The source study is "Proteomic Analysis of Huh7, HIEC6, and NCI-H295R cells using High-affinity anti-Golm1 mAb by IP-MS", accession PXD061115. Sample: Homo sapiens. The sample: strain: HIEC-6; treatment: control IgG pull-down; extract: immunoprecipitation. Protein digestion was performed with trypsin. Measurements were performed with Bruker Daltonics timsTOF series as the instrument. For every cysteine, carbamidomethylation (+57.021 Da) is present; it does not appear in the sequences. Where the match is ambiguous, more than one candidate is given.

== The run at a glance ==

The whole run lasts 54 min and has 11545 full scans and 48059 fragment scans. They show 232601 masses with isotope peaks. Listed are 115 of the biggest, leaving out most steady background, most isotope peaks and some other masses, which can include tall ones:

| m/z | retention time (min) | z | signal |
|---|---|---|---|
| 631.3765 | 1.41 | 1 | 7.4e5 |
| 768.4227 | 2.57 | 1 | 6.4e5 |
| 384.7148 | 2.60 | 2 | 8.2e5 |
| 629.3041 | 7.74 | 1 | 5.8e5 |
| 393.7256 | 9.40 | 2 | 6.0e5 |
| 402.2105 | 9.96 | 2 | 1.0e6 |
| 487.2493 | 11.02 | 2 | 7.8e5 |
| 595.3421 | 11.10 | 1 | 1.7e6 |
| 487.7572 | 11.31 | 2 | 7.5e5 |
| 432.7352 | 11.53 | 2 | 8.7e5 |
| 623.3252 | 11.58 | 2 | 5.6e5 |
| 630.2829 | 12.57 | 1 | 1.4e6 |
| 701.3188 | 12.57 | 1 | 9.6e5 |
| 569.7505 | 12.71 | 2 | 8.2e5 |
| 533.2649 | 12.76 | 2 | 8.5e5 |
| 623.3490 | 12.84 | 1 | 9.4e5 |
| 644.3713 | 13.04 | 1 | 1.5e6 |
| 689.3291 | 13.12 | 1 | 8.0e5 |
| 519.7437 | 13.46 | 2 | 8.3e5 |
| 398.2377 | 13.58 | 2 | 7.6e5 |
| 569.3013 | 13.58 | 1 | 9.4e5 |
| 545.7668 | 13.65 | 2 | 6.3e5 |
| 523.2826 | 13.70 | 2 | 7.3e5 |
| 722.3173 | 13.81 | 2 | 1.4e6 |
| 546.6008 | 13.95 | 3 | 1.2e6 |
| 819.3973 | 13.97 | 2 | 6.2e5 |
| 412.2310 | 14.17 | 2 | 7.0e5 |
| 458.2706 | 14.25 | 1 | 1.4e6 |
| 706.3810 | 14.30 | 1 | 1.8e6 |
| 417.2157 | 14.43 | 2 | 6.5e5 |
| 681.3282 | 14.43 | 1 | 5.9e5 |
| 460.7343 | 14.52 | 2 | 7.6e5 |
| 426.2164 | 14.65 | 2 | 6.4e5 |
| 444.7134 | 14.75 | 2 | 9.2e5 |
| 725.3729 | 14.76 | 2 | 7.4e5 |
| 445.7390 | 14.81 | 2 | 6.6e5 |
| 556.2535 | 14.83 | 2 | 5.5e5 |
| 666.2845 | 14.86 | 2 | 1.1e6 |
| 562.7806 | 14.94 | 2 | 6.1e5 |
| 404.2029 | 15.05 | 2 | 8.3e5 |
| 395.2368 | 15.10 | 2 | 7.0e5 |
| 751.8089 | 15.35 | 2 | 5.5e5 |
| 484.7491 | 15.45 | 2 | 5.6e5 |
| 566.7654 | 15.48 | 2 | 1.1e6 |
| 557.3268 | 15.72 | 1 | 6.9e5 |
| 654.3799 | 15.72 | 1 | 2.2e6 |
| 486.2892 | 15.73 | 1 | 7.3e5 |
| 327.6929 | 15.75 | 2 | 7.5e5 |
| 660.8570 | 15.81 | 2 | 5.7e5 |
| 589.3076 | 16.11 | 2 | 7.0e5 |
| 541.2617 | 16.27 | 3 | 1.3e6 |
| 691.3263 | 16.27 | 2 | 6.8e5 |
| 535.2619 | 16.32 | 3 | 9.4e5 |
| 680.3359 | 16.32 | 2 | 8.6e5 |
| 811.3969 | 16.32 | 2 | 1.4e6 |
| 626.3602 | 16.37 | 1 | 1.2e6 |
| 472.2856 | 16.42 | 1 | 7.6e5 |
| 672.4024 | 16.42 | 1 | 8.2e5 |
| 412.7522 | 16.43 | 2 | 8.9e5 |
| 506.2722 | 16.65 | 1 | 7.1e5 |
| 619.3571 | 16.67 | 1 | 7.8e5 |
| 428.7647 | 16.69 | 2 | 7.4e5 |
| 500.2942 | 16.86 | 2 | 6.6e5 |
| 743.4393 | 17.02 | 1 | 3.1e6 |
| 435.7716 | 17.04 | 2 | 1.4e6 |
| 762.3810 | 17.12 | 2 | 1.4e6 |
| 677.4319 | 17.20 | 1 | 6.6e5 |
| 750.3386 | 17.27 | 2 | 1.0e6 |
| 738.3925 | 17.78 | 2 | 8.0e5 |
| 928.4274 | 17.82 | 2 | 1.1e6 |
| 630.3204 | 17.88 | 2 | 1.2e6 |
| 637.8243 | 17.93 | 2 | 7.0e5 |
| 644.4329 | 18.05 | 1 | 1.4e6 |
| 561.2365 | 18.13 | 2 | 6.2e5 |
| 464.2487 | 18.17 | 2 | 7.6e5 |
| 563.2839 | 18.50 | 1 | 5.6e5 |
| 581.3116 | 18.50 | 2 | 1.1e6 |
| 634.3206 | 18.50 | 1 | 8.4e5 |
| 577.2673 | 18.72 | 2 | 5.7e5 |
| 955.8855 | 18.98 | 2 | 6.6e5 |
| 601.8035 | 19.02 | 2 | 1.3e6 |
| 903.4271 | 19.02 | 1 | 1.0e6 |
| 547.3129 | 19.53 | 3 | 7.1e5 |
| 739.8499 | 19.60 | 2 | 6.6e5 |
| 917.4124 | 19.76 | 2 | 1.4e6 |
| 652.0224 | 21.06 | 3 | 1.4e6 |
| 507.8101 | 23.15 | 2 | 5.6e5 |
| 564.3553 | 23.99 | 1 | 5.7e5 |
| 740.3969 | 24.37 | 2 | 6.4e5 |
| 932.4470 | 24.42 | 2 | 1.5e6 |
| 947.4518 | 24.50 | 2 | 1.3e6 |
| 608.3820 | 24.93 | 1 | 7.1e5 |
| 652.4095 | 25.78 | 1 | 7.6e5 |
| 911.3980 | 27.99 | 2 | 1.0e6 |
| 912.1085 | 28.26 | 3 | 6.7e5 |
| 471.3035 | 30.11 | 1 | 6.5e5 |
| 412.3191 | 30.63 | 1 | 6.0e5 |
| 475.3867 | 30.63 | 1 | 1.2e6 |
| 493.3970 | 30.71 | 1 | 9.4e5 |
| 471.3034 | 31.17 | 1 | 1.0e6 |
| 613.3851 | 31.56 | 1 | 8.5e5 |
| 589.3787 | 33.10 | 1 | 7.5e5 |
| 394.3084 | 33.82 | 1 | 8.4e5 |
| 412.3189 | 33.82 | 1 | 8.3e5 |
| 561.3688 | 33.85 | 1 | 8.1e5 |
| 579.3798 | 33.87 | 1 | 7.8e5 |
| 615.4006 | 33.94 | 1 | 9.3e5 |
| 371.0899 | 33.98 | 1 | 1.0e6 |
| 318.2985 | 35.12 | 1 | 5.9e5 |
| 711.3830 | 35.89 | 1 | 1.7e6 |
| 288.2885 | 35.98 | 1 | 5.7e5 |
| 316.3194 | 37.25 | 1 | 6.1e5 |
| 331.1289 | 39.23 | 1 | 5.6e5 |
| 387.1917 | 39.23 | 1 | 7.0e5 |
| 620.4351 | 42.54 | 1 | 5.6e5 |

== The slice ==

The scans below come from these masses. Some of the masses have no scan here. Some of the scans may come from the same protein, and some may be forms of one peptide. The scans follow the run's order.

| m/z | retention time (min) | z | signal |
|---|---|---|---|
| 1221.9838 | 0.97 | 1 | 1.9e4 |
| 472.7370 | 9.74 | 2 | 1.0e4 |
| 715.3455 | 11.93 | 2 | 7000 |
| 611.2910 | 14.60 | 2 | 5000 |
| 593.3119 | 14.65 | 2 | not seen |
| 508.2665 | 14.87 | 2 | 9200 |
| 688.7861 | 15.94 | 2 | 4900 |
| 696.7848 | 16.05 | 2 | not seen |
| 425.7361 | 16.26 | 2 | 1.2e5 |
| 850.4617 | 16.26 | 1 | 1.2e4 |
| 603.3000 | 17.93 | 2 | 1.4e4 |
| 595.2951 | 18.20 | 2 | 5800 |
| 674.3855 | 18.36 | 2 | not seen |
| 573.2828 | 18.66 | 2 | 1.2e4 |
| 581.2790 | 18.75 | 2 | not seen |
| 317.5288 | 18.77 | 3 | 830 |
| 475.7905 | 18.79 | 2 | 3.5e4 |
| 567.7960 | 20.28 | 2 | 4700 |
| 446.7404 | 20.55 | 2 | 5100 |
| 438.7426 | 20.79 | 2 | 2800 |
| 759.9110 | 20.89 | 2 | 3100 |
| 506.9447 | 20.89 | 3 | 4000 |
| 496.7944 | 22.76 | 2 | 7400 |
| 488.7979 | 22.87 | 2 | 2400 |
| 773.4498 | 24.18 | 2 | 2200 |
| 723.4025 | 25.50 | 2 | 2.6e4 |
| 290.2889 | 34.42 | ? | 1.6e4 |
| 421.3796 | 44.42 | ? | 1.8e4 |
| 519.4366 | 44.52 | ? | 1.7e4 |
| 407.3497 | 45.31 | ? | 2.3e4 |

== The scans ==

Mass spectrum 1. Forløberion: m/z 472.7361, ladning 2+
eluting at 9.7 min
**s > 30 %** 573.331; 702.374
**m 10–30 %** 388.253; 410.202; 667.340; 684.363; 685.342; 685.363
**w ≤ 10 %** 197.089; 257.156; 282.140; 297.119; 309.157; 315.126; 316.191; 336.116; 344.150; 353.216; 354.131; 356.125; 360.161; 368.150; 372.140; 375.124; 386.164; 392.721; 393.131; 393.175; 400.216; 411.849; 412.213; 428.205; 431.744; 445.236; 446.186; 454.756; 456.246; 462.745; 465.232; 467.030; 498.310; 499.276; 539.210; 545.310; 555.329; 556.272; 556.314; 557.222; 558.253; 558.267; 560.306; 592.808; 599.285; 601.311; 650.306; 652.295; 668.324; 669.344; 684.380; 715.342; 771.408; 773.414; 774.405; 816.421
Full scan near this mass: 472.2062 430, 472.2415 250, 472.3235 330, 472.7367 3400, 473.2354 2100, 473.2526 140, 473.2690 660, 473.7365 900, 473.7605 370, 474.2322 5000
Match: [+42.0106]-EAEGQLQK (strong)
From: Plectin (PLEC, Q15149)
Fragment annotation:
388.25 y3
573.33 y5
702.37 y6
773.41 y7
372.14 b3
557.22 b5
556.31 y5-NH3
684.36 y6-H2O
685.34 y6-NH3
354.13 b3-H2O
539.21 b5-H2O
652.30 b6-H2O
344.15 a3
297.12 int. EGQ-H2O
315.13 int. EGQ
386.16 int. AEGQ

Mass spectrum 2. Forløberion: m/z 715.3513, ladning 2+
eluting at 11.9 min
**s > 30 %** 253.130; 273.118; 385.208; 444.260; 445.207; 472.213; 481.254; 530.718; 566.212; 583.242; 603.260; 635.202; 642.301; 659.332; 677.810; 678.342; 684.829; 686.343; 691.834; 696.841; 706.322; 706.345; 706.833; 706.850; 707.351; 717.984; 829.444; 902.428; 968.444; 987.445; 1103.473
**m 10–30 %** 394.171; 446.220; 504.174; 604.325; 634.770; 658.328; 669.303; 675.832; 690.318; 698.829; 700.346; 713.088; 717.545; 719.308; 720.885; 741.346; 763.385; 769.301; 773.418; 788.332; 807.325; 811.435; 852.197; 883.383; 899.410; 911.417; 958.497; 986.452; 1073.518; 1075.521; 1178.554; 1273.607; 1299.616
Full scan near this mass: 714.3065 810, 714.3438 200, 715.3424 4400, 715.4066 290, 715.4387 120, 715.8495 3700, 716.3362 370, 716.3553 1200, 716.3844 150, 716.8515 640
Match: [+42.0106]-ARSDEGQLSPATR (very weak)
From: Plectin (PLEC, Q15149), if the peptide is right
Fragment annotation:
444.26 y4
829.44 y8
958.50 y9
1073.52 y10
472.21 b4
899.41 b8
986.45 b9
811.44 y8-H2O
1299.62 y12-NH3
253.13 b2-NH3
583.24 b5-H2O
769.30 b7-NH3
968.44 b9-H2O
706.35 prec-H2O^2
706.85 prec-NH3^2
707.35 prec-NH3^2 iso1

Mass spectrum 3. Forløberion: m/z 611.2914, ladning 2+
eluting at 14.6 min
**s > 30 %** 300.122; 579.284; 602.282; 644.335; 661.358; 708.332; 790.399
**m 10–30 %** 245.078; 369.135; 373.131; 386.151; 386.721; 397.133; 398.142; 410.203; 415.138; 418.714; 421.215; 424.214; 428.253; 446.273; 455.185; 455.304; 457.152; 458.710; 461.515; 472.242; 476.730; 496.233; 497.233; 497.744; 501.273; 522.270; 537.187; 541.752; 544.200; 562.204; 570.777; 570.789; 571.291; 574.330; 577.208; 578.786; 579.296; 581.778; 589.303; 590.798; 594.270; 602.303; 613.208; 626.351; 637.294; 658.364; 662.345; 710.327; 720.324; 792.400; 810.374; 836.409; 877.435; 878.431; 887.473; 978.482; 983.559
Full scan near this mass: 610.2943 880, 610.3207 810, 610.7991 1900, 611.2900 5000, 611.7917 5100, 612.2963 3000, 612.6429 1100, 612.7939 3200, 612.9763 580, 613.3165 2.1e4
Match: DLDK[+42.0106]ADSM[+15.9949]IR (very weak)
From: Plectin (PLEC, Q15149), if the peptide is right
Fragment annotation:
522.27 y4
637.29 y5
708.33 y6
878.43 y7
497.23 y8^2
644.34 y6-CH4SO
496.23 b4-H2O
602.28 prec-H2O^2

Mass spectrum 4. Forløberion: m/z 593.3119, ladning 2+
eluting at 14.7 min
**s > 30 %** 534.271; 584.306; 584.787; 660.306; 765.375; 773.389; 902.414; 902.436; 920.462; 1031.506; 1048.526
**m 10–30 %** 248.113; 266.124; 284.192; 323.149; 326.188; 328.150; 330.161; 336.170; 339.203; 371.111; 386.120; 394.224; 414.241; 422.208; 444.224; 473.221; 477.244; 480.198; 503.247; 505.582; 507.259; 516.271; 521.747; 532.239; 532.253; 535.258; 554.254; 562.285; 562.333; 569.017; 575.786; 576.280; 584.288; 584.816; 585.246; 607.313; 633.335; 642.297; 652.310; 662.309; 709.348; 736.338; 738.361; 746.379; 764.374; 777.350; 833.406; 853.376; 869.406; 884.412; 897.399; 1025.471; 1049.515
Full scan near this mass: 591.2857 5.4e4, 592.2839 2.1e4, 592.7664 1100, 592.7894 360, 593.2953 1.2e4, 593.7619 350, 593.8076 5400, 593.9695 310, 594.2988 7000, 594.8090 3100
Match: IK[+42.0106]ELQNAGDR (very weak) or [+42.0106]-IKELQNAGDR (very weak)
From: Plectin (PLEC, Q15149), if the peptide is right
Fragment annotation for the first candidate:
532.25 y5
660.31 y6
773.39 y7
902.44 y8
284.19 b2
642.30 y6-H2O
884.41 y8-H2O
584.31 prec-H2O^2

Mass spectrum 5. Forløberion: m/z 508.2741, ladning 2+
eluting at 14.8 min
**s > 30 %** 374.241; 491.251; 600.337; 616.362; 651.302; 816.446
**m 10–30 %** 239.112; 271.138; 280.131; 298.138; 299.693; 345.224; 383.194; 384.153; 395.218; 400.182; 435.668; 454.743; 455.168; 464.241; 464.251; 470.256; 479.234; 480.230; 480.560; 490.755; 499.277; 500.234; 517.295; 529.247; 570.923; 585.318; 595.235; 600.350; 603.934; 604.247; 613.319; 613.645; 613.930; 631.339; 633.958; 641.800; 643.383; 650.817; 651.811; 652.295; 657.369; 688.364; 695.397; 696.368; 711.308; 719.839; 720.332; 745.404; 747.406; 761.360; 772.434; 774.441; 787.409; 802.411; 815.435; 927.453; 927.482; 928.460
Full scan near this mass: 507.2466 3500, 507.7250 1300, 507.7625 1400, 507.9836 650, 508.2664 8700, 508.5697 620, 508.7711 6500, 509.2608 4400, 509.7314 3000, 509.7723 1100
Match: AQAEVE[+14.0157]GLGK (strong)
From: Plectin (PLEC, Q15149)
Fragment annotation:
374.24 y4
517.30 y5
616.36 y6
745.40 y7
816.45 y8
271.14 b3
400.18 b4
927.48 y9-NH3
464.24 y9-NH3^2

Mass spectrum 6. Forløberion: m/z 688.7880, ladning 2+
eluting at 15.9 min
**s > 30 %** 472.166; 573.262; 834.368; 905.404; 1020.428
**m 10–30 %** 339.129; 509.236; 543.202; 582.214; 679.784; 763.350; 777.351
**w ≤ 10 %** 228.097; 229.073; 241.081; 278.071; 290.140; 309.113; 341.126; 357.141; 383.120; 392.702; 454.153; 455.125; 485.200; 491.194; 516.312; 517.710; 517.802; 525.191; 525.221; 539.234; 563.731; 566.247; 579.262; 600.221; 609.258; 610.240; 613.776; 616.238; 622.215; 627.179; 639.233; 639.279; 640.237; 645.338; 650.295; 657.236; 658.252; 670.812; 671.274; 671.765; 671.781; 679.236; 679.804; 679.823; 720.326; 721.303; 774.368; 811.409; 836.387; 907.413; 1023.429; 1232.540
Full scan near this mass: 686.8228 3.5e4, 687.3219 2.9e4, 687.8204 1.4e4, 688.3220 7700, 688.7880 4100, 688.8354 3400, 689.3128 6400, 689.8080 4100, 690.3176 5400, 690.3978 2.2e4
Match: [+26.0157]-DSQDAGGFGPEDR (weak)
From: Plectin (PLEC, Q15149), if the peptide is right
Fragment annotation:
290.14 y2
573.26 y5
720.33 y6
777.35 y7
834.37 y8
905.40 y9
1020.43 y10
357.14 b3
472.17 b4
543.20 b5
600.22 b6
657.24 b7
566.25 y11-NH3^2
609.26 y12-H2O^2
339.13 b3-H2O
454.15 b4-H2O
525.19 b5-H2O
582.21 b6-H2O
639.23 b7-H2O
679.78 prec-H2O^2

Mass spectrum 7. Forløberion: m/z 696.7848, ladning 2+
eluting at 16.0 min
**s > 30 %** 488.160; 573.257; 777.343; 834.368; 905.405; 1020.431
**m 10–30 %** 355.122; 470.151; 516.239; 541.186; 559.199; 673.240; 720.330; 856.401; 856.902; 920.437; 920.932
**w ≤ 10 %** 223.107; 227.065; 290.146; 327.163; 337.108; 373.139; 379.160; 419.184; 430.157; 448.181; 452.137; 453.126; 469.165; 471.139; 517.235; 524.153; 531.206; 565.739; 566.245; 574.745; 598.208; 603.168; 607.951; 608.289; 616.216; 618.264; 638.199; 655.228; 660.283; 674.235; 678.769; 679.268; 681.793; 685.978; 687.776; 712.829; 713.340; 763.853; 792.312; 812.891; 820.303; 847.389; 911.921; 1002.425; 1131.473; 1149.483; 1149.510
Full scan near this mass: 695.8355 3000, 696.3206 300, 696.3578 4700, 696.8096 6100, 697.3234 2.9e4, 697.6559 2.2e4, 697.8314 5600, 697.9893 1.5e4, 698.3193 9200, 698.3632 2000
Match: [+42.0106]-DSQDAGGFGPEDR (moderate)
From: Plectin (PLEC, Q15149), if the peptide is right
Fragment annotation:
290.15 y2
419.18 y3
516.24 y4
573.26 y5
720.33 y6
777.34 y7
834.37 y8
905.41 y9
1020.43 y10
574.75 y11^2
618.26 y12^2
373.14 b3
488.16 b4
559.20 b5
616.22 b6
673.24 b7
820.30 b8
1002.43 y10-H2O
1131.47 y11-NH3
565.74 y11-H2O^2
566.25 y11-NH3^2
227.07 b2-H2O
355.12 b3-H2O
470.15 b4-H2O
471.14 b4-NH3
541.19 b5-H2O
598.21 b6-H2O
655.23 b7-H2O
792.31 a8
687.78 prec-H2O^2

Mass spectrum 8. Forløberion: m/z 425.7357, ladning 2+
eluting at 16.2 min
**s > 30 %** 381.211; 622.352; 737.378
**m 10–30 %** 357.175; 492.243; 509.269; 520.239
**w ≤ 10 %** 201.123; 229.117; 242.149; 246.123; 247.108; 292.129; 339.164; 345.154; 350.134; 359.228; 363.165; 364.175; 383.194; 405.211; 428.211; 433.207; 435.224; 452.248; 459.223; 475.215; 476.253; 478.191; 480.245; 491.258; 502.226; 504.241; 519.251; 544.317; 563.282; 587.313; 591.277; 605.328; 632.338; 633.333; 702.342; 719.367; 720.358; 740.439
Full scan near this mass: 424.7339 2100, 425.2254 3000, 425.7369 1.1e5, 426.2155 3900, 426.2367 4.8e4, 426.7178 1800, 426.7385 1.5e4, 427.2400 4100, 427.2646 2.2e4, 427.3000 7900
Match: LDLQYAK (very strong)
From: Plectin (PLEC, Q15149)
Fragment annotation:
381.21 y3
509.27 y4
622.35 y5
737.38 y6
229.12 b2
491.26 y4-H2O
492.24 y4-NH3
605.33 y5-NH3
719.37 y6-H2O
720.36 y6-NH3
452.25 b4-H2O
201.12 a2
242.15 int. LQ
292.13 int. QY
357.18 int. DLQ
363.17 int. QYA
405.21 int. LQY
520.24 int. DLQY

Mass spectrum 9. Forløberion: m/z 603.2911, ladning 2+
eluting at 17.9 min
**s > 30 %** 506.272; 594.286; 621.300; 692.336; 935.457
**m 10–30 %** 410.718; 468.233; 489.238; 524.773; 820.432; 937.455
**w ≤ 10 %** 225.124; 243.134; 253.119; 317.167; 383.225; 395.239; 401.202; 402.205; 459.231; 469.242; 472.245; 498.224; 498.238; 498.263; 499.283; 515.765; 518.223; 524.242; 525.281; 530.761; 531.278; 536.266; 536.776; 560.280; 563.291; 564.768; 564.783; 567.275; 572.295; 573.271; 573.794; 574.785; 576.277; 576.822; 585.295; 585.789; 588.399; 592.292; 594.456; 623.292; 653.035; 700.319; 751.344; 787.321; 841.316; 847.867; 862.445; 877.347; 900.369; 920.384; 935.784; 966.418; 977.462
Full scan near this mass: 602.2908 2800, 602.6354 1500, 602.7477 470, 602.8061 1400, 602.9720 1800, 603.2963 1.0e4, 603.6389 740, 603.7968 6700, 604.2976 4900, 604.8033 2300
Match: [+42.0106]-DLDKADSMIR (strong)
From: Plectin (PLEC, Q15149)
Fragment annotation:
506.27 y4
621.30 y5
692.34 y6
820.43 y7
410.72 y7^2
935.46 y8
468.23 y8^2
524.77 y9^2
700.32 b6
402.21 y7-NH3^2
459.23 y8-H2O^2
515.77 y9-H2O^2
253.12 b2-H2O
567.28 b5-H2O
900.37 b8-H2O
243.13 a2
594.29 prec-H2O^2

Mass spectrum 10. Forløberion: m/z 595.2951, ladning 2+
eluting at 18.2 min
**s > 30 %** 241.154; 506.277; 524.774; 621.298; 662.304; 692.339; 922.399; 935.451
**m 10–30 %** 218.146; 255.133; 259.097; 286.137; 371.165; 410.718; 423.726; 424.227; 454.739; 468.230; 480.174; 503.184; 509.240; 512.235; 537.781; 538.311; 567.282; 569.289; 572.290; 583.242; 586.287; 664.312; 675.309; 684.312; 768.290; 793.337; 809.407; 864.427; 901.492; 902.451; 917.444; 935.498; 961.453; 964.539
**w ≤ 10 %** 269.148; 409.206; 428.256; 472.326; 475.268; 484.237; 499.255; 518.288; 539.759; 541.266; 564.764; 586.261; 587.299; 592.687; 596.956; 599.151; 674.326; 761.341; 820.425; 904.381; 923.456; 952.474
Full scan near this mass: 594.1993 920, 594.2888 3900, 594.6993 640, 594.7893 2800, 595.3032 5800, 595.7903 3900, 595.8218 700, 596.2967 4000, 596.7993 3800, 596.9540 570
Relative to scan 9, the neutral mass is about 15.99 Da lighter. Shared peaks include scan 9's y4, y5, y6, y7, y7^2, y8, y8^2 and y9^2. Shifted by that mass: scan 9's b6 to 684.31.
Match: [+26.0157]-DLDKADSMIR (strong)
From: Plectin (PLEC, Q15149)
Fragment annotation:
506.28 y4
621.30 y5
692.34 y6
820.43 y7
410.72 y7^2
935.45 y8
468.23 y8^2
524.77 y9^2
255.13 b2
569.29 b5
684.31 b6
674.33 y6-H2O
675.31 y6-NH3
917.44 y8-H2O
586.29 prec-H2O^2

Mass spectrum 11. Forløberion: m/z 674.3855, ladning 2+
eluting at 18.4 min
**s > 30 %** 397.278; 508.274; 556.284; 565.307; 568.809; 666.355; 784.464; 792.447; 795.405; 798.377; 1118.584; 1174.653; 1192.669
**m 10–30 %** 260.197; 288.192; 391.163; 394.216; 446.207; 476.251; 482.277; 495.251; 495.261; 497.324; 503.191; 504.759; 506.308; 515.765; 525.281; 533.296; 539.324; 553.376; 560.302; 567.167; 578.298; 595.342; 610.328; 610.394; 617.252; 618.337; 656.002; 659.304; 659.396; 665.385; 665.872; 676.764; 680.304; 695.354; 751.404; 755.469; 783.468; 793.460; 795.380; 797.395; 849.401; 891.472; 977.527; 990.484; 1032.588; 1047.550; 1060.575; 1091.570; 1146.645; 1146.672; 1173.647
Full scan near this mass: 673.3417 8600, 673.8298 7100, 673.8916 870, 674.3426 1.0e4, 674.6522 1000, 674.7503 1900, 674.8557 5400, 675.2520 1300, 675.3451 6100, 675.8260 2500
Match: LVAIRTEYNLR (very strong)
From: Plectin (PLEC, Q15149)
Fragment annotation:
565.31 y4
795.41 y6
476.25 y7^2
397.28 b4
553.38 b5
783.47 b7
1060.58 b9
1173.65 b10
1047.55 y8-NH3
1118.58 y9-NH3
755.47 a7
665.39 prec-H2O^2
665.87 prec-NH3^2

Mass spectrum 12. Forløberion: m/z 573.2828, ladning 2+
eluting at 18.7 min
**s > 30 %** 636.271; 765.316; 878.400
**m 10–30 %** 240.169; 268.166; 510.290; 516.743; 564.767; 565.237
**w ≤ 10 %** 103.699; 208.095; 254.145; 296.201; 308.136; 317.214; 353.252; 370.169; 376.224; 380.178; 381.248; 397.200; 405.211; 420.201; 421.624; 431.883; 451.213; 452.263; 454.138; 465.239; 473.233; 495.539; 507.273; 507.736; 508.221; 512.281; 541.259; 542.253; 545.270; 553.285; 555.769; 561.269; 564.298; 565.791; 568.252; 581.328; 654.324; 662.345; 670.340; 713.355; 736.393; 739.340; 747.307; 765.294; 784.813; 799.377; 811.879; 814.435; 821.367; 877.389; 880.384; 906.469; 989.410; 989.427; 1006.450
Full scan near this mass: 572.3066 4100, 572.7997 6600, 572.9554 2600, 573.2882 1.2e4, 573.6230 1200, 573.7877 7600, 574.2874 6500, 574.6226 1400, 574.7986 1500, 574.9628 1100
Match: [+26.0157]-LQLEACETR (strong)
From: Plectin (PLEC, Q15149)
Fragment annotation:
405.21 y3
565.24 y4
636.27 y5
765.32 y6
878.40 y7
1006.45 y8
268.17 b2
381.25 b3
510.29 b4
581.33 b5
747.31 y6-H2O
989.43 y8-NH3
564.30 b5-NH3
240.17 a2
353.25 a3
564.77 prec-NH3^2

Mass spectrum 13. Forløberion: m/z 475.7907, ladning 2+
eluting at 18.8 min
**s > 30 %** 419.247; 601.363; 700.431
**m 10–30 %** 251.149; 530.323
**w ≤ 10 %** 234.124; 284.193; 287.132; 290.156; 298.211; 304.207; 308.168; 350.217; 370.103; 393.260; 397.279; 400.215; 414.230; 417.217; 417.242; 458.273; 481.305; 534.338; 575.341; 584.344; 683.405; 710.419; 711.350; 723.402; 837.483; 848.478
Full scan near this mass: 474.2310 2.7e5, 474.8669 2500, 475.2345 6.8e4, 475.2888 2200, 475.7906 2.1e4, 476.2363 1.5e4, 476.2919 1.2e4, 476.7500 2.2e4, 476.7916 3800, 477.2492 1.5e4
Match: LHVAILER (very strong)
From: Plectin (PLEC, Q15149)
Fragment annotation:
417.24 y3
530.32 y4
601.36 y5
700.43 y6
837.48 y7
419.25 y7^2
251.15 b2
350.22 b3
534.34 b5
287.13 y2-NH3
400.22 y3-NH3
683.41 y6-NH3
284.19 int. VAI
298.21 int. AIL
308.17 int. HVA
397.28 int. VAIL

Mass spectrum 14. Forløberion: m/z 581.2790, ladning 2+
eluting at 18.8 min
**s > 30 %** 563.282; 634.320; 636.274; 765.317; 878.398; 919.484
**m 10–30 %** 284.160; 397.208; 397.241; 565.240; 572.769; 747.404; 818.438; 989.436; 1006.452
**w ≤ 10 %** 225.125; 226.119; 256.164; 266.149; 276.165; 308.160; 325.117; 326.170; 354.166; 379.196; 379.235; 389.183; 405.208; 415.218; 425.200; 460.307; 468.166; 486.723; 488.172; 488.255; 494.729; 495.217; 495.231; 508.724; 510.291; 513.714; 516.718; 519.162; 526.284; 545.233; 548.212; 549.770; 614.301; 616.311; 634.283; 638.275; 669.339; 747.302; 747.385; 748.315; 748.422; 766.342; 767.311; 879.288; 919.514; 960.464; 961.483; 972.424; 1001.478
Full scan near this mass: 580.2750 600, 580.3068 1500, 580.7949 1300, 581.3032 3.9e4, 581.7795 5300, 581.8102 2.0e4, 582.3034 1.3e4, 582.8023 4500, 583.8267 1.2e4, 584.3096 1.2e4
Compared with scan 12, the neutral mass is about 15.99 Da heavier. The peaks in common include that scan's y3, y4, y5, y6, y7 and y8. Moved by the same mass: scan 12's b2 to 284.16, b3 to 397.24, b4 to 526.28.
Match: [+42.0106]-LQLEACETR (strong)
From: Plectin (PLEC, Q15149)
Fragment annotation:
276.17 y2
405.21 y3
565.24 y4
636.27 y5
765.32 y6
878.40 y7
1006.45 y8
284.16 b2
397.24 b3
526.28 b4
548.21 y4-NH3
747.30 y6-H2O
989.44 y8-NH3
494.73 y8-H2O^2
495.22 y8-NH3^2
266.15 b2-H2O
379.24 b3-H2O
256.16 a2
572.77 prec-NH3^2
495.23 y8-H2O^2 iso1

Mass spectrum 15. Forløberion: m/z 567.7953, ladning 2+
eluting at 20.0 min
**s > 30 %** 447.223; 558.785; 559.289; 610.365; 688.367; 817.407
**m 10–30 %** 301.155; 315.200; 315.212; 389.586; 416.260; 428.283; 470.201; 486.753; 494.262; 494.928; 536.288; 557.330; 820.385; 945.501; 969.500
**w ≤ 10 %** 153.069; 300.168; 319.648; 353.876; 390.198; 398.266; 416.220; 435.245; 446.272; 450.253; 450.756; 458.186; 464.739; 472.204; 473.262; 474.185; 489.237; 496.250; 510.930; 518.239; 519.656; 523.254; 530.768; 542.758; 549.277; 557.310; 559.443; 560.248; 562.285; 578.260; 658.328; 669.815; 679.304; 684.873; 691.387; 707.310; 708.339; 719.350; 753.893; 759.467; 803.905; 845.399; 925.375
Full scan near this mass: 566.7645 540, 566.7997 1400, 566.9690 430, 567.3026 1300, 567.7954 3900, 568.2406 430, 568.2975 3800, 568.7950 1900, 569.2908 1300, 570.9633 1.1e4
Match: [+42.0106]-FKEMELPAK (strong)
From: Plectin (PLEC, Q15149)
Fragment annotation:
315.20 y3
428.28 y4
557.33 y5
688.37 y6
817.41 y7
945.50 y8
473.26 y8^2
447.22 b3
578.26 b4
707.31 b5
820.39 b6
464.74 y8-NH3^2
300.17 b2-H2O
301.16 b2-NH3
560.25 b4-H2O
679.30 a5
558.79 prec-H2O^2
559.29 prec-NH3^2

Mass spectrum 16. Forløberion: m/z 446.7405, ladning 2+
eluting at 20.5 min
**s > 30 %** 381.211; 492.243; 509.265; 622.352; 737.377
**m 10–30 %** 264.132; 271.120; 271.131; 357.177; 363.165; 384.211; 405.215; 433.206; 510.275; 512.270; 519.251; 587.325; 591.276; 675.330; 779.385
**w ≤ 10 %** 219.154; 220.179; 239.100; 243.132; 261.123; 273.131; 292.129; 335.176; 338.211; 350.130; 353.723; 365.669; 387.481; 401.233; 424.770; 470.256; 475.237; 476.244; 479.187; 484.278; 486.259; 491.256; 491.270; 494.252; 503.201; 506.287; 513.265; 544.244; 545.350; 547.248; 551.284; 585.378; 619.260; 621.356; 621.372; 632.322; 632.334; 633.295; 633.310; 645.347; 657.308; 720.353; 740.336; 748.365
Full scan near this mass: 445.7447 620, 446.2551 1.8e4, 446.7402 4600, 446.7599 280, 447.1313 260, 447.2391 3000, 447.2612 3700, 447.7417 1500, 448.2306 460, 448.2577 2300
Relative to scan 8, this peptide measures about 42.01 Da heavier. Shared peaks include scan 8's y3, y4, y5 and y6. Moved by the same mass: scan 8's b2 to 271.13.
Match: [+42.0106]-LDLQYAK (strong)
From: Plectin (PLEC, Q15149)
Fragment annotation:
381.21 y3
509.27 y4
622.35 y5
737.38 y6
271.13 b2
384.21 b3
512.27 b4
675.33 b5
491.26 y4-H2O
492.24 y4-NH3
720.35 y6-NH3
494.25 b4-H2O
243.13 a2
264.13 int. QY-CO
292.13 int. QY
357.18 int. DLQ
363.17 int. QYA
476.24 int. LQYA

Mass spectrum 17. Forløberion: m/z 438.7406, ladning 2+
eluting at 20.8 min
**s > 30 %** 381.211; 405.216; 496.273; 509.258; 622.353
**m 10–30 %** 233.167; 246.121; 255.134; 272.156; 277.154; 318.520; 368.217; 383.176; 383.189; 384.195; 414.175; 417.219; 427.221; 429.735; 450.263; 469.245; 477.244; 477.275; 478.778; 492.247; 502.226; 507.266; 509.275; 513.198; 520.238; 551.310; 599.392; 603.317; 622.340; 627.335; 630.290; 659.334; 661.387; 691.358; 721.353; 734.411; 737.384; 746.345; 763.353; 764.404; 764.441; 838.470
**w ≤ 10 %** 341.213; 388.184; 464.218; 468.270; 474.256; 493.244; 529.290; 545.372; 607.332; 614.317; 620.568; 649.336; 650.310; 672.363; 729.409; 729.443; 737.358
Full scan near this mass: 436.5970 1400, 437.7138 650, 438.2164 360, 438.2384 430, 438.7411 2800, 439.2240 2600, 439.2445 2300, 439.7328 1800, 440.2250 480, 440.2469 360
Against scan 8, the neutral mass is about 26.01 Da heavier. The peaks in common include scan 8's y3, y4, y5 and y6. Shifted by that mass: that scan's b2 to 255.13.
Match: [+26.0157]-LDLQYAK (strong)
From: Plectin (PLEC, Q15149)
Fragment annotation:
381.21 y3
509.28 y4
622.35 y5
737.38 y6
255.13 b2
368.22 b3
496.27 b4
659.33 b5
492.25 y4-NH3
429.74 prec-H2O^2
520.24 int. DLQY

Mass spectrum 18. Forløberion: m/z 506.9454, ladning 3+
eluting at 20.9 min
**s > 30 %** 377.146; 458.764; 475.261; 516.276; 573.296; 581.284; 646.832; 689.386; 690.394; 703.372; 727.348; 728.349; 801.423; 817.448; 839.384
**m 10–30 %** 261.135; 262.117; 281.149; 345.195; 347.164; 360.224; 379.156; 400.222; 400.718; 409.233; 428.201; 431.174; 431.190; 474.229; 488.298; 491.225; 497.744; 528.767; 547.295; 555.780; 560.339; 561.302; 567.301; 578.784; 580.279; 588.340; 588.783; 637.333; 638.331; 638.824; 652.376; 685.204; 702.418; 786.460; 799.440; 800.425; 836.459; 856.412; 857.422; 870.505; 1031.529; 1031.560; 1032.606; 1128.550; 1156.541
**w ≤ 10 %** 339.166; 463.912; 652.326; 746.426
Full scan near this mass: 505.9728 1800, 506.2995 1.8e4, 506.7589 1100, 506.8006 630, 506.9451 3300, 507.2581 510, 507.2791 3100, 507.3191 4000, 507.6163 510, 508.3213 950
Match: LLFNDVQTLKDGR (very strong)
From: Plectin (PLEC, Q15149)
Fragment annotation:
347.16 y3
475.26 y4
588.34 y5
689.39 y6
345.20 y6^2
817.45 y7
409.23 y7^2
458.76 y8^2
1031.56 y9
516.28 y9^2
573.30 y10^2
646.83 y11^2
703.37 y12^2
799.44 y7-H2O
800.43 y7-NH3
400.22 y7-H2O^2
400.72 y7-NH3^2
1128.55 y10-NH3
638.33 y11-NH3^2
262.12 int. FN
377.15 int. FND

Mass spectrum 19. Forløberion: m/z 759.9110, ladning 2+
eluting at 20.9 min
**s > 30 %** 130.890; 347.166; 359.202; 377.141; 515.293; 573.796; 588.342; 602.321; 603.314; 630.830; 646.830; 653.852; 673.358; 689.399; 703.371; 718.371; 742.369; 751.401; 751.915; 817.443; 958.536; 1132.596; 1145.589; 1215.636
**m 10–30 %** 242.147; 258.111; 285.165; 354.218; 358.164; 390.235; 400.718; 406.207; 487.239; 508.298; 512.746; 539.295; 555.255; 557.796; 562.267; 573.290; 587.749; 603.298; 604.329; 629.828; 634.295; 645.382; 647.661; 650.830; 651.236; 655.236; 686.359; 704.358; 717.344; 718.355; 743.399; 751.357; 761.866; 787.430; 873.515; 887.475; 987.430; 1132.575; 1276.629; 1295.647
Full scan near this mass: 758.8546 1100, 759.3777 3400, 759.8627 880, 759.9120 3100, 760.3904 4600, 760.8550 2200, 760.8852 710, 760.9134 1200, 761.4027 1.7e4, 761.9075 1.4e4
The same neutral mass as scan 18, in a different charge state and at about the same time. Shared peaks include that scan's y3, y5, y6, y7, y10^2, y11^2 and y12^2.
Match: LLFNDVQTLKDGR (very strong)
From: Plectin (PLEC, Q15149)
Fragment annotation:
347.17 y3
588.34 y5
689.40 y6
817.44 y7
1145.59 y10
573.29 y10^2
646.83 y11^2
703.37 y12^2
603.31 b5
400.72 y7-NH3^2
751.40 prec-NH3^2
377.14 int. FND

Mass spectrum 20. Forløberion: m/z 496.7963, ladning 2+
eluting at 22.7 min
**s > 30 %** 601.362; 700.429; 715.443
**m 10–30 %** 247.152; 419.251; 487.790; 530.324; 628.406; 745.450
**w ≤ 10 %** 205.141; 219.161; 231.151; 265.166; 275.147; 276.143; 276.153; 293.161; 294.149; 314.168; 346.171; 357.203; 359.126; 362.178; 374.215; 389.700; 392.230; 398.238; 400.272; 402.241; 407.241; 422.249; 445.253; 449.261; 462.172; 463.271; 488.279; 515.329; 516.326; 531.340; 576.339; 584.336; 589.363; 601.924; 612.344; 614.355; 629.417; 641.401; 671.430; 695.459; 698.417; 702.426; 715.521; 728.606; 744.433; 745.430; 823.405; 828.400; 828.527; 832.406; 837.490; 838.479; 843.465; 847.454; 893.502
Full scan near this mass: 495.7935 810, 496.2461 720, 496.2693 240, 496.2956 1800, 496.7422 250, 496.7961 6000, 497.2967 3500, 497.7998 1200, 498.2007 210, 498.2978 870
Relative to scan 13, the neutral mass is about 42.01 Da heavier. The peaks in common include scan 13's y4, y5, y6, y7 and y7^2. Shifted by that mass: scan 13's b2 to 293.16, b3 to 392.23, b5 to 576.34.
Match: [+42.0106]-LHVAILER (strong)
From: Plectin (PLEC, Q15149)
Fragment annotation:
530.32 y4
601.36 y5
700.43 y6
837.49 y7
419.25 y7^2
293.16 b2
392.23 b3
463.27 b4
576.34 b5
584.34 y5-NH3
275.15 b2-H2O
374.22 b3-H2O
445.25 b4-H2O
671.43 b6-H2O
265.17 a2
487.79 prec-H2O^2
488.28 prec-NH3^2

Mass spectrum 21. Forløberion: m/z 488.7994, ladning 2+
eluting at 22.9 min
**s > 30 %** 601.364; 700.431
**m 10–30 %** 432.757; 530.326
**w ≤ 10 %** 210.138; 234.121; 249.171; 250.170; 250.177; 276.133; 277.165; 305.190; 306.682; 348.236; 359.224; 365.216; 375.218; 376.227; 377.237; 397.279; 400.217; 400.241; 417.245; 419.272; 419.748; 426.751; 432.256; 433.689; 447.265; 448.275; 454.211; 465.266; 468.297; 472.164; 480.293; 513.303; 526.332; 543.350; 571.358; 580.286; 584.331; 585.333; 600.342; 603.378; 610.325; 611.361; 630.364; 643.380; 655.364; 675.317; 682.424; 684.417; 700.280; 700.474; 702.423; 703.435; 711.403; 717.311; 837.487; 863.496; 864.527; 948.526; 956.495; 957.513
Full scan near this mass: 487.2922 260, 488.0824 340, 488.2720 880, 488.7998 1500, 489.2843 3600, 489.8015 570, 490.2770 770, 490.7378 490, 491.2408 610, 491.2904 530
Relative to scan 13, the neutral mass is about 26.02 Da heavier. Recurring here: that scan's y3, y4, y5, y6 and y7. Shifted by that mass: that scan's b2 to 277.17, b3 to 376.23.
Match: [+26.0157]-LHVAILER (moderate)
From: Plectin (PLEC, Q15149), if the peptide is right
Fragment annotation:
417.25 y3
530.33 y4
601.36 y5
700.43 y6
837.49 y7
277.17 b2
376.23 b3
447.27 b4
400.22 y3-NH3
513.30 y4-NH3
584.33 y5-NH3
682.42 y6-H2O
249.17 a2
348.24 a3
419.27 a4
397.28 int. VAIL

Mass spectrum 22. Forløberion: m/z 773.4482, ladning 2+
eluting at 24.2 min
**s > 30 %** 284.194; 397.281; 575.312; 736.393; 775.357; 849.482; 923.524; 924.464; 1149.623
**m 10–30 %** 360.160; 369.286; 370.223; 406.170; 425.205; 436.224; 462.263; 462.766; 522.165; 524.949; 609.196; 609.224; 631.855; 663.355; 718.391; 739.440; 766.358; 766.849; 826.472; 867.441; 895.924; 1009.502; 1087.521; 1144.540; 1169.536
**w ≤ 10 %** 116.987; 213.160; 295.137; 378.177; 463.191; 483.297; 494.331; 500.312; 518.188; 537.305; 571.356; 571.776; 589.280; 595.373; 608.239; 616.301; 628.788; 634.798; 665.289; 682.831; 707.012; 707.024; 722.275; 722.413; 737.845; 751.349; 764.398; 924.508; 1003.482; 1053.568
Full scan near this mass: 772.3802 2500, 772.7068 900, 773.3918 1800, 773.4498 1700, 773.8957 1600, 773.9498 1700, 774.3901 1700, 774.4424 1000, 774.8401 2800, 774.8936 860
Match: VLALPEPSPAAPTLR[+14.0157] (strong)
From: Plectin (PLEC, Q15149)
Fragment annotation:
500.31 y4
571.36 y5
739.44 y7
370.22 y7^2
826.47 y8
923.52 y9
462.26 y9^2
1149.62 y11
575.31 y11^2
631.86 y12^2
213.16 b2
284.19 b3
397.28 b4
494.33 b5
722.41 y7-NH3
369.29 a4
462.77 y9^2 iso1

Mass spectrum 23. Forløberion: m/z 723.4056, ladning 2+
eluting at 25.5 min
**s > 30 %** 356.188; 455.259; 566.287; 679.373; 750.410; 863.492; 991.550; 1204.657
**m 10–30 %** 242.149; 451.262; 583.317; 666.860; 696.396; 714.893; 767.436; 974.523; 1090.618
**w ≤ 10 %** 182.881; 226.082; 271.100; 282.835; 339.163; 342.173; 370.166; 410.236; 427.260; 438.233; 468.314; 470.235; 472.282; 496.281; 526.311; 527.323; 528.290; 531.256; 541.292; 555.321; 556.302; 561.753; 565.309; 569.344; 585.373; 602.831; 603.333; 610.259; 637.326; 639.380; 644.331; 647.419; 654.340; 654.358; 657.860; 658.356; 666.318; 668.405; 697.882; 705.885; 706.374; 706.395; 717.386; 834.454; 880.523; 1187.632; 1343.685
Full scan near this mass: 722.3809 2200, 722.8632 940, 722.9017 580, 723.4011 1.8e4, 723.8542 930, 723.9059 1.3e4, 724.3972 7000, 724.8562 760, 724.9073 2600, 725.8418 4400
Match: LQNVQIALDYLR (very strong)
From: Plectin (PLEC, Q15149)
Fragment annotation:
451.26 y3
566.29 y4
679.37 y5
750.41 y6
863.49 y7
991.55 y8
496.28 y8^2
1090.62 y9
1204.66 y10
602.83 y10^2
666.86 y11^2
242.15 b2
356.19 b3
455.26 b4
583.32 b5
696.40 b6
767.44 b7
880.52 b8
974.52 y8-NH3
1187.63 y10-NH3
657.86 y11-H2O^2
658.36 y11-NH3^2
339.16 b3-NH3
438.23 b4-NH3
565.31 b5-H2O
555.32 a5
668.41 a6
714.89 prec-NH3^2
342.17 int. QNV
470.24 int. QNVQ
603.33 y10^2 iso1

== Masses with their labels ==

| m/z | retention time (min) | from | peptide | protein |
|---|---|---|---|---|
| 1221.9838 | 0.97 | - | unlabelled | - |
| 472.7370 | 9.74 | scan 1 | [+42.0106]-EAEGQLQK | PLEC |
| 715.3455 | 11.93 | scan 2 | [+42.0106]-ARSDEGQLSPATR (only a guess) | PLEC, if the peptide is right |
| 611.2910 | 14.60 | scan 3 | DLDK[+42.0106]ADSM[+15.9949]IR (only a guess) | PLEC, if the peptide is right |
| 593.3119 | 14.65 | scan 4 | IK[+42.0106]ELQNAGDR (only a guess) | PLEC, if the peptide is right |
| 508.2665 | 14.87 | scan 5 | AQAEVE[+14.0157]GLGK | PLEC |
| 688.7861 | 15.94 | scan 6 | [+26.0157]-DSQDAGGFGPEDR (uncertain) | PLEC, if the peptide is right |
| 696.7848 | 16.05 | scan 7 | [+42.0106]-DSQDAGGFGPEDR (uncertain) | PLEC, if the peptide is right |
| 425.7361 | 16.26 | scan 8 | LDLQYAK | PLEC |
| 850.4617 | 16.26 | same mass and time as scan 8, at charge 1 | LDLQYAK | PLEC |
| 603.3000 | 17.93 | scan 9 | [+42.0106]-DLDKADSMIR | PLEC |
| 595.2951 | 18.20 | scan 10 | [+26.0157]-DLDKADSMIR | PLEC |
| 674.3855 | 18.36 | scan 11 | LVAIRTEYNLR | PLEC |
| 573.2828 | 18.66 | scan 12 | [+26.0157]-LQLEACETR | PLEC |
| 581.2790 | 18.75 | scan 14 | [+42.0106]-LQLEACETR | PLEC |
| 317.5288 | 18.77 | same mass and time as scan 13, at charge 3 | LHVAILER | PLEC |
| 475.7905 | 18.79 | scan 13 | LHVAILER | PLEC |
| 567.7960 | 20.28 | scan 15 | [+42.0106]-FKEMELPAK | PLEC |
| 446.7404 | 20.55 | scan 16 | [+42.0106]-LDLQYAK | PLEC |
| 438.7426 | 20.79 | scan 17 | [+26.0157]-LDLQYAK | PLEC |
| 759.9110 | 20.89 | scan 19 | LLFNDVQTLKDGR | PLEC |
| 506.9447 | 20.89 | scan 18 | LLFNDVQTLKDGR | PLEC |
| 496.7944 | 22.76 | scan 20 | [+42.0106]-LHVAILER | PLEC |
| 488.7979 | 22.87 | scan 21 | [+26.0157]-LHVAILER (uncertain) | PLEC, if the peptide is right |
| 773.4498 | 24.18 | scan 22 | VLALPEPSPAAPTLR[+14.0157] | PLEC |
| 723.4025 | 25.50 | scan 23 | LQNVQIALDYLR | PLEC |
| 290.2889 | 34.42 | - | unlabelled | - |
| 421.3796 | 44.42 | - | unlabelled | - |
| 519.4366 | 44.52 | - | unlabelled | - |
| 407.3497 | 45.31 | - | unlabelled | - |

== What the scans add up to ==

- Scans 1, 5, 8, 9, 10, 11, 12, 13, 14, 15, 16, 17, 18, 19, 20, 22 and 23: 11 peptides of Plectin (PLEC, Q15149). These scans cover residues 237-248, 461-469, 510-517, 578-600, 618-628, 734-740, 870-877, 1131-1139, 1166-1175 and 1187-1201 of its 4684 residues. Scans 2, 3, 4, 6, 7 and 21 may belong here too.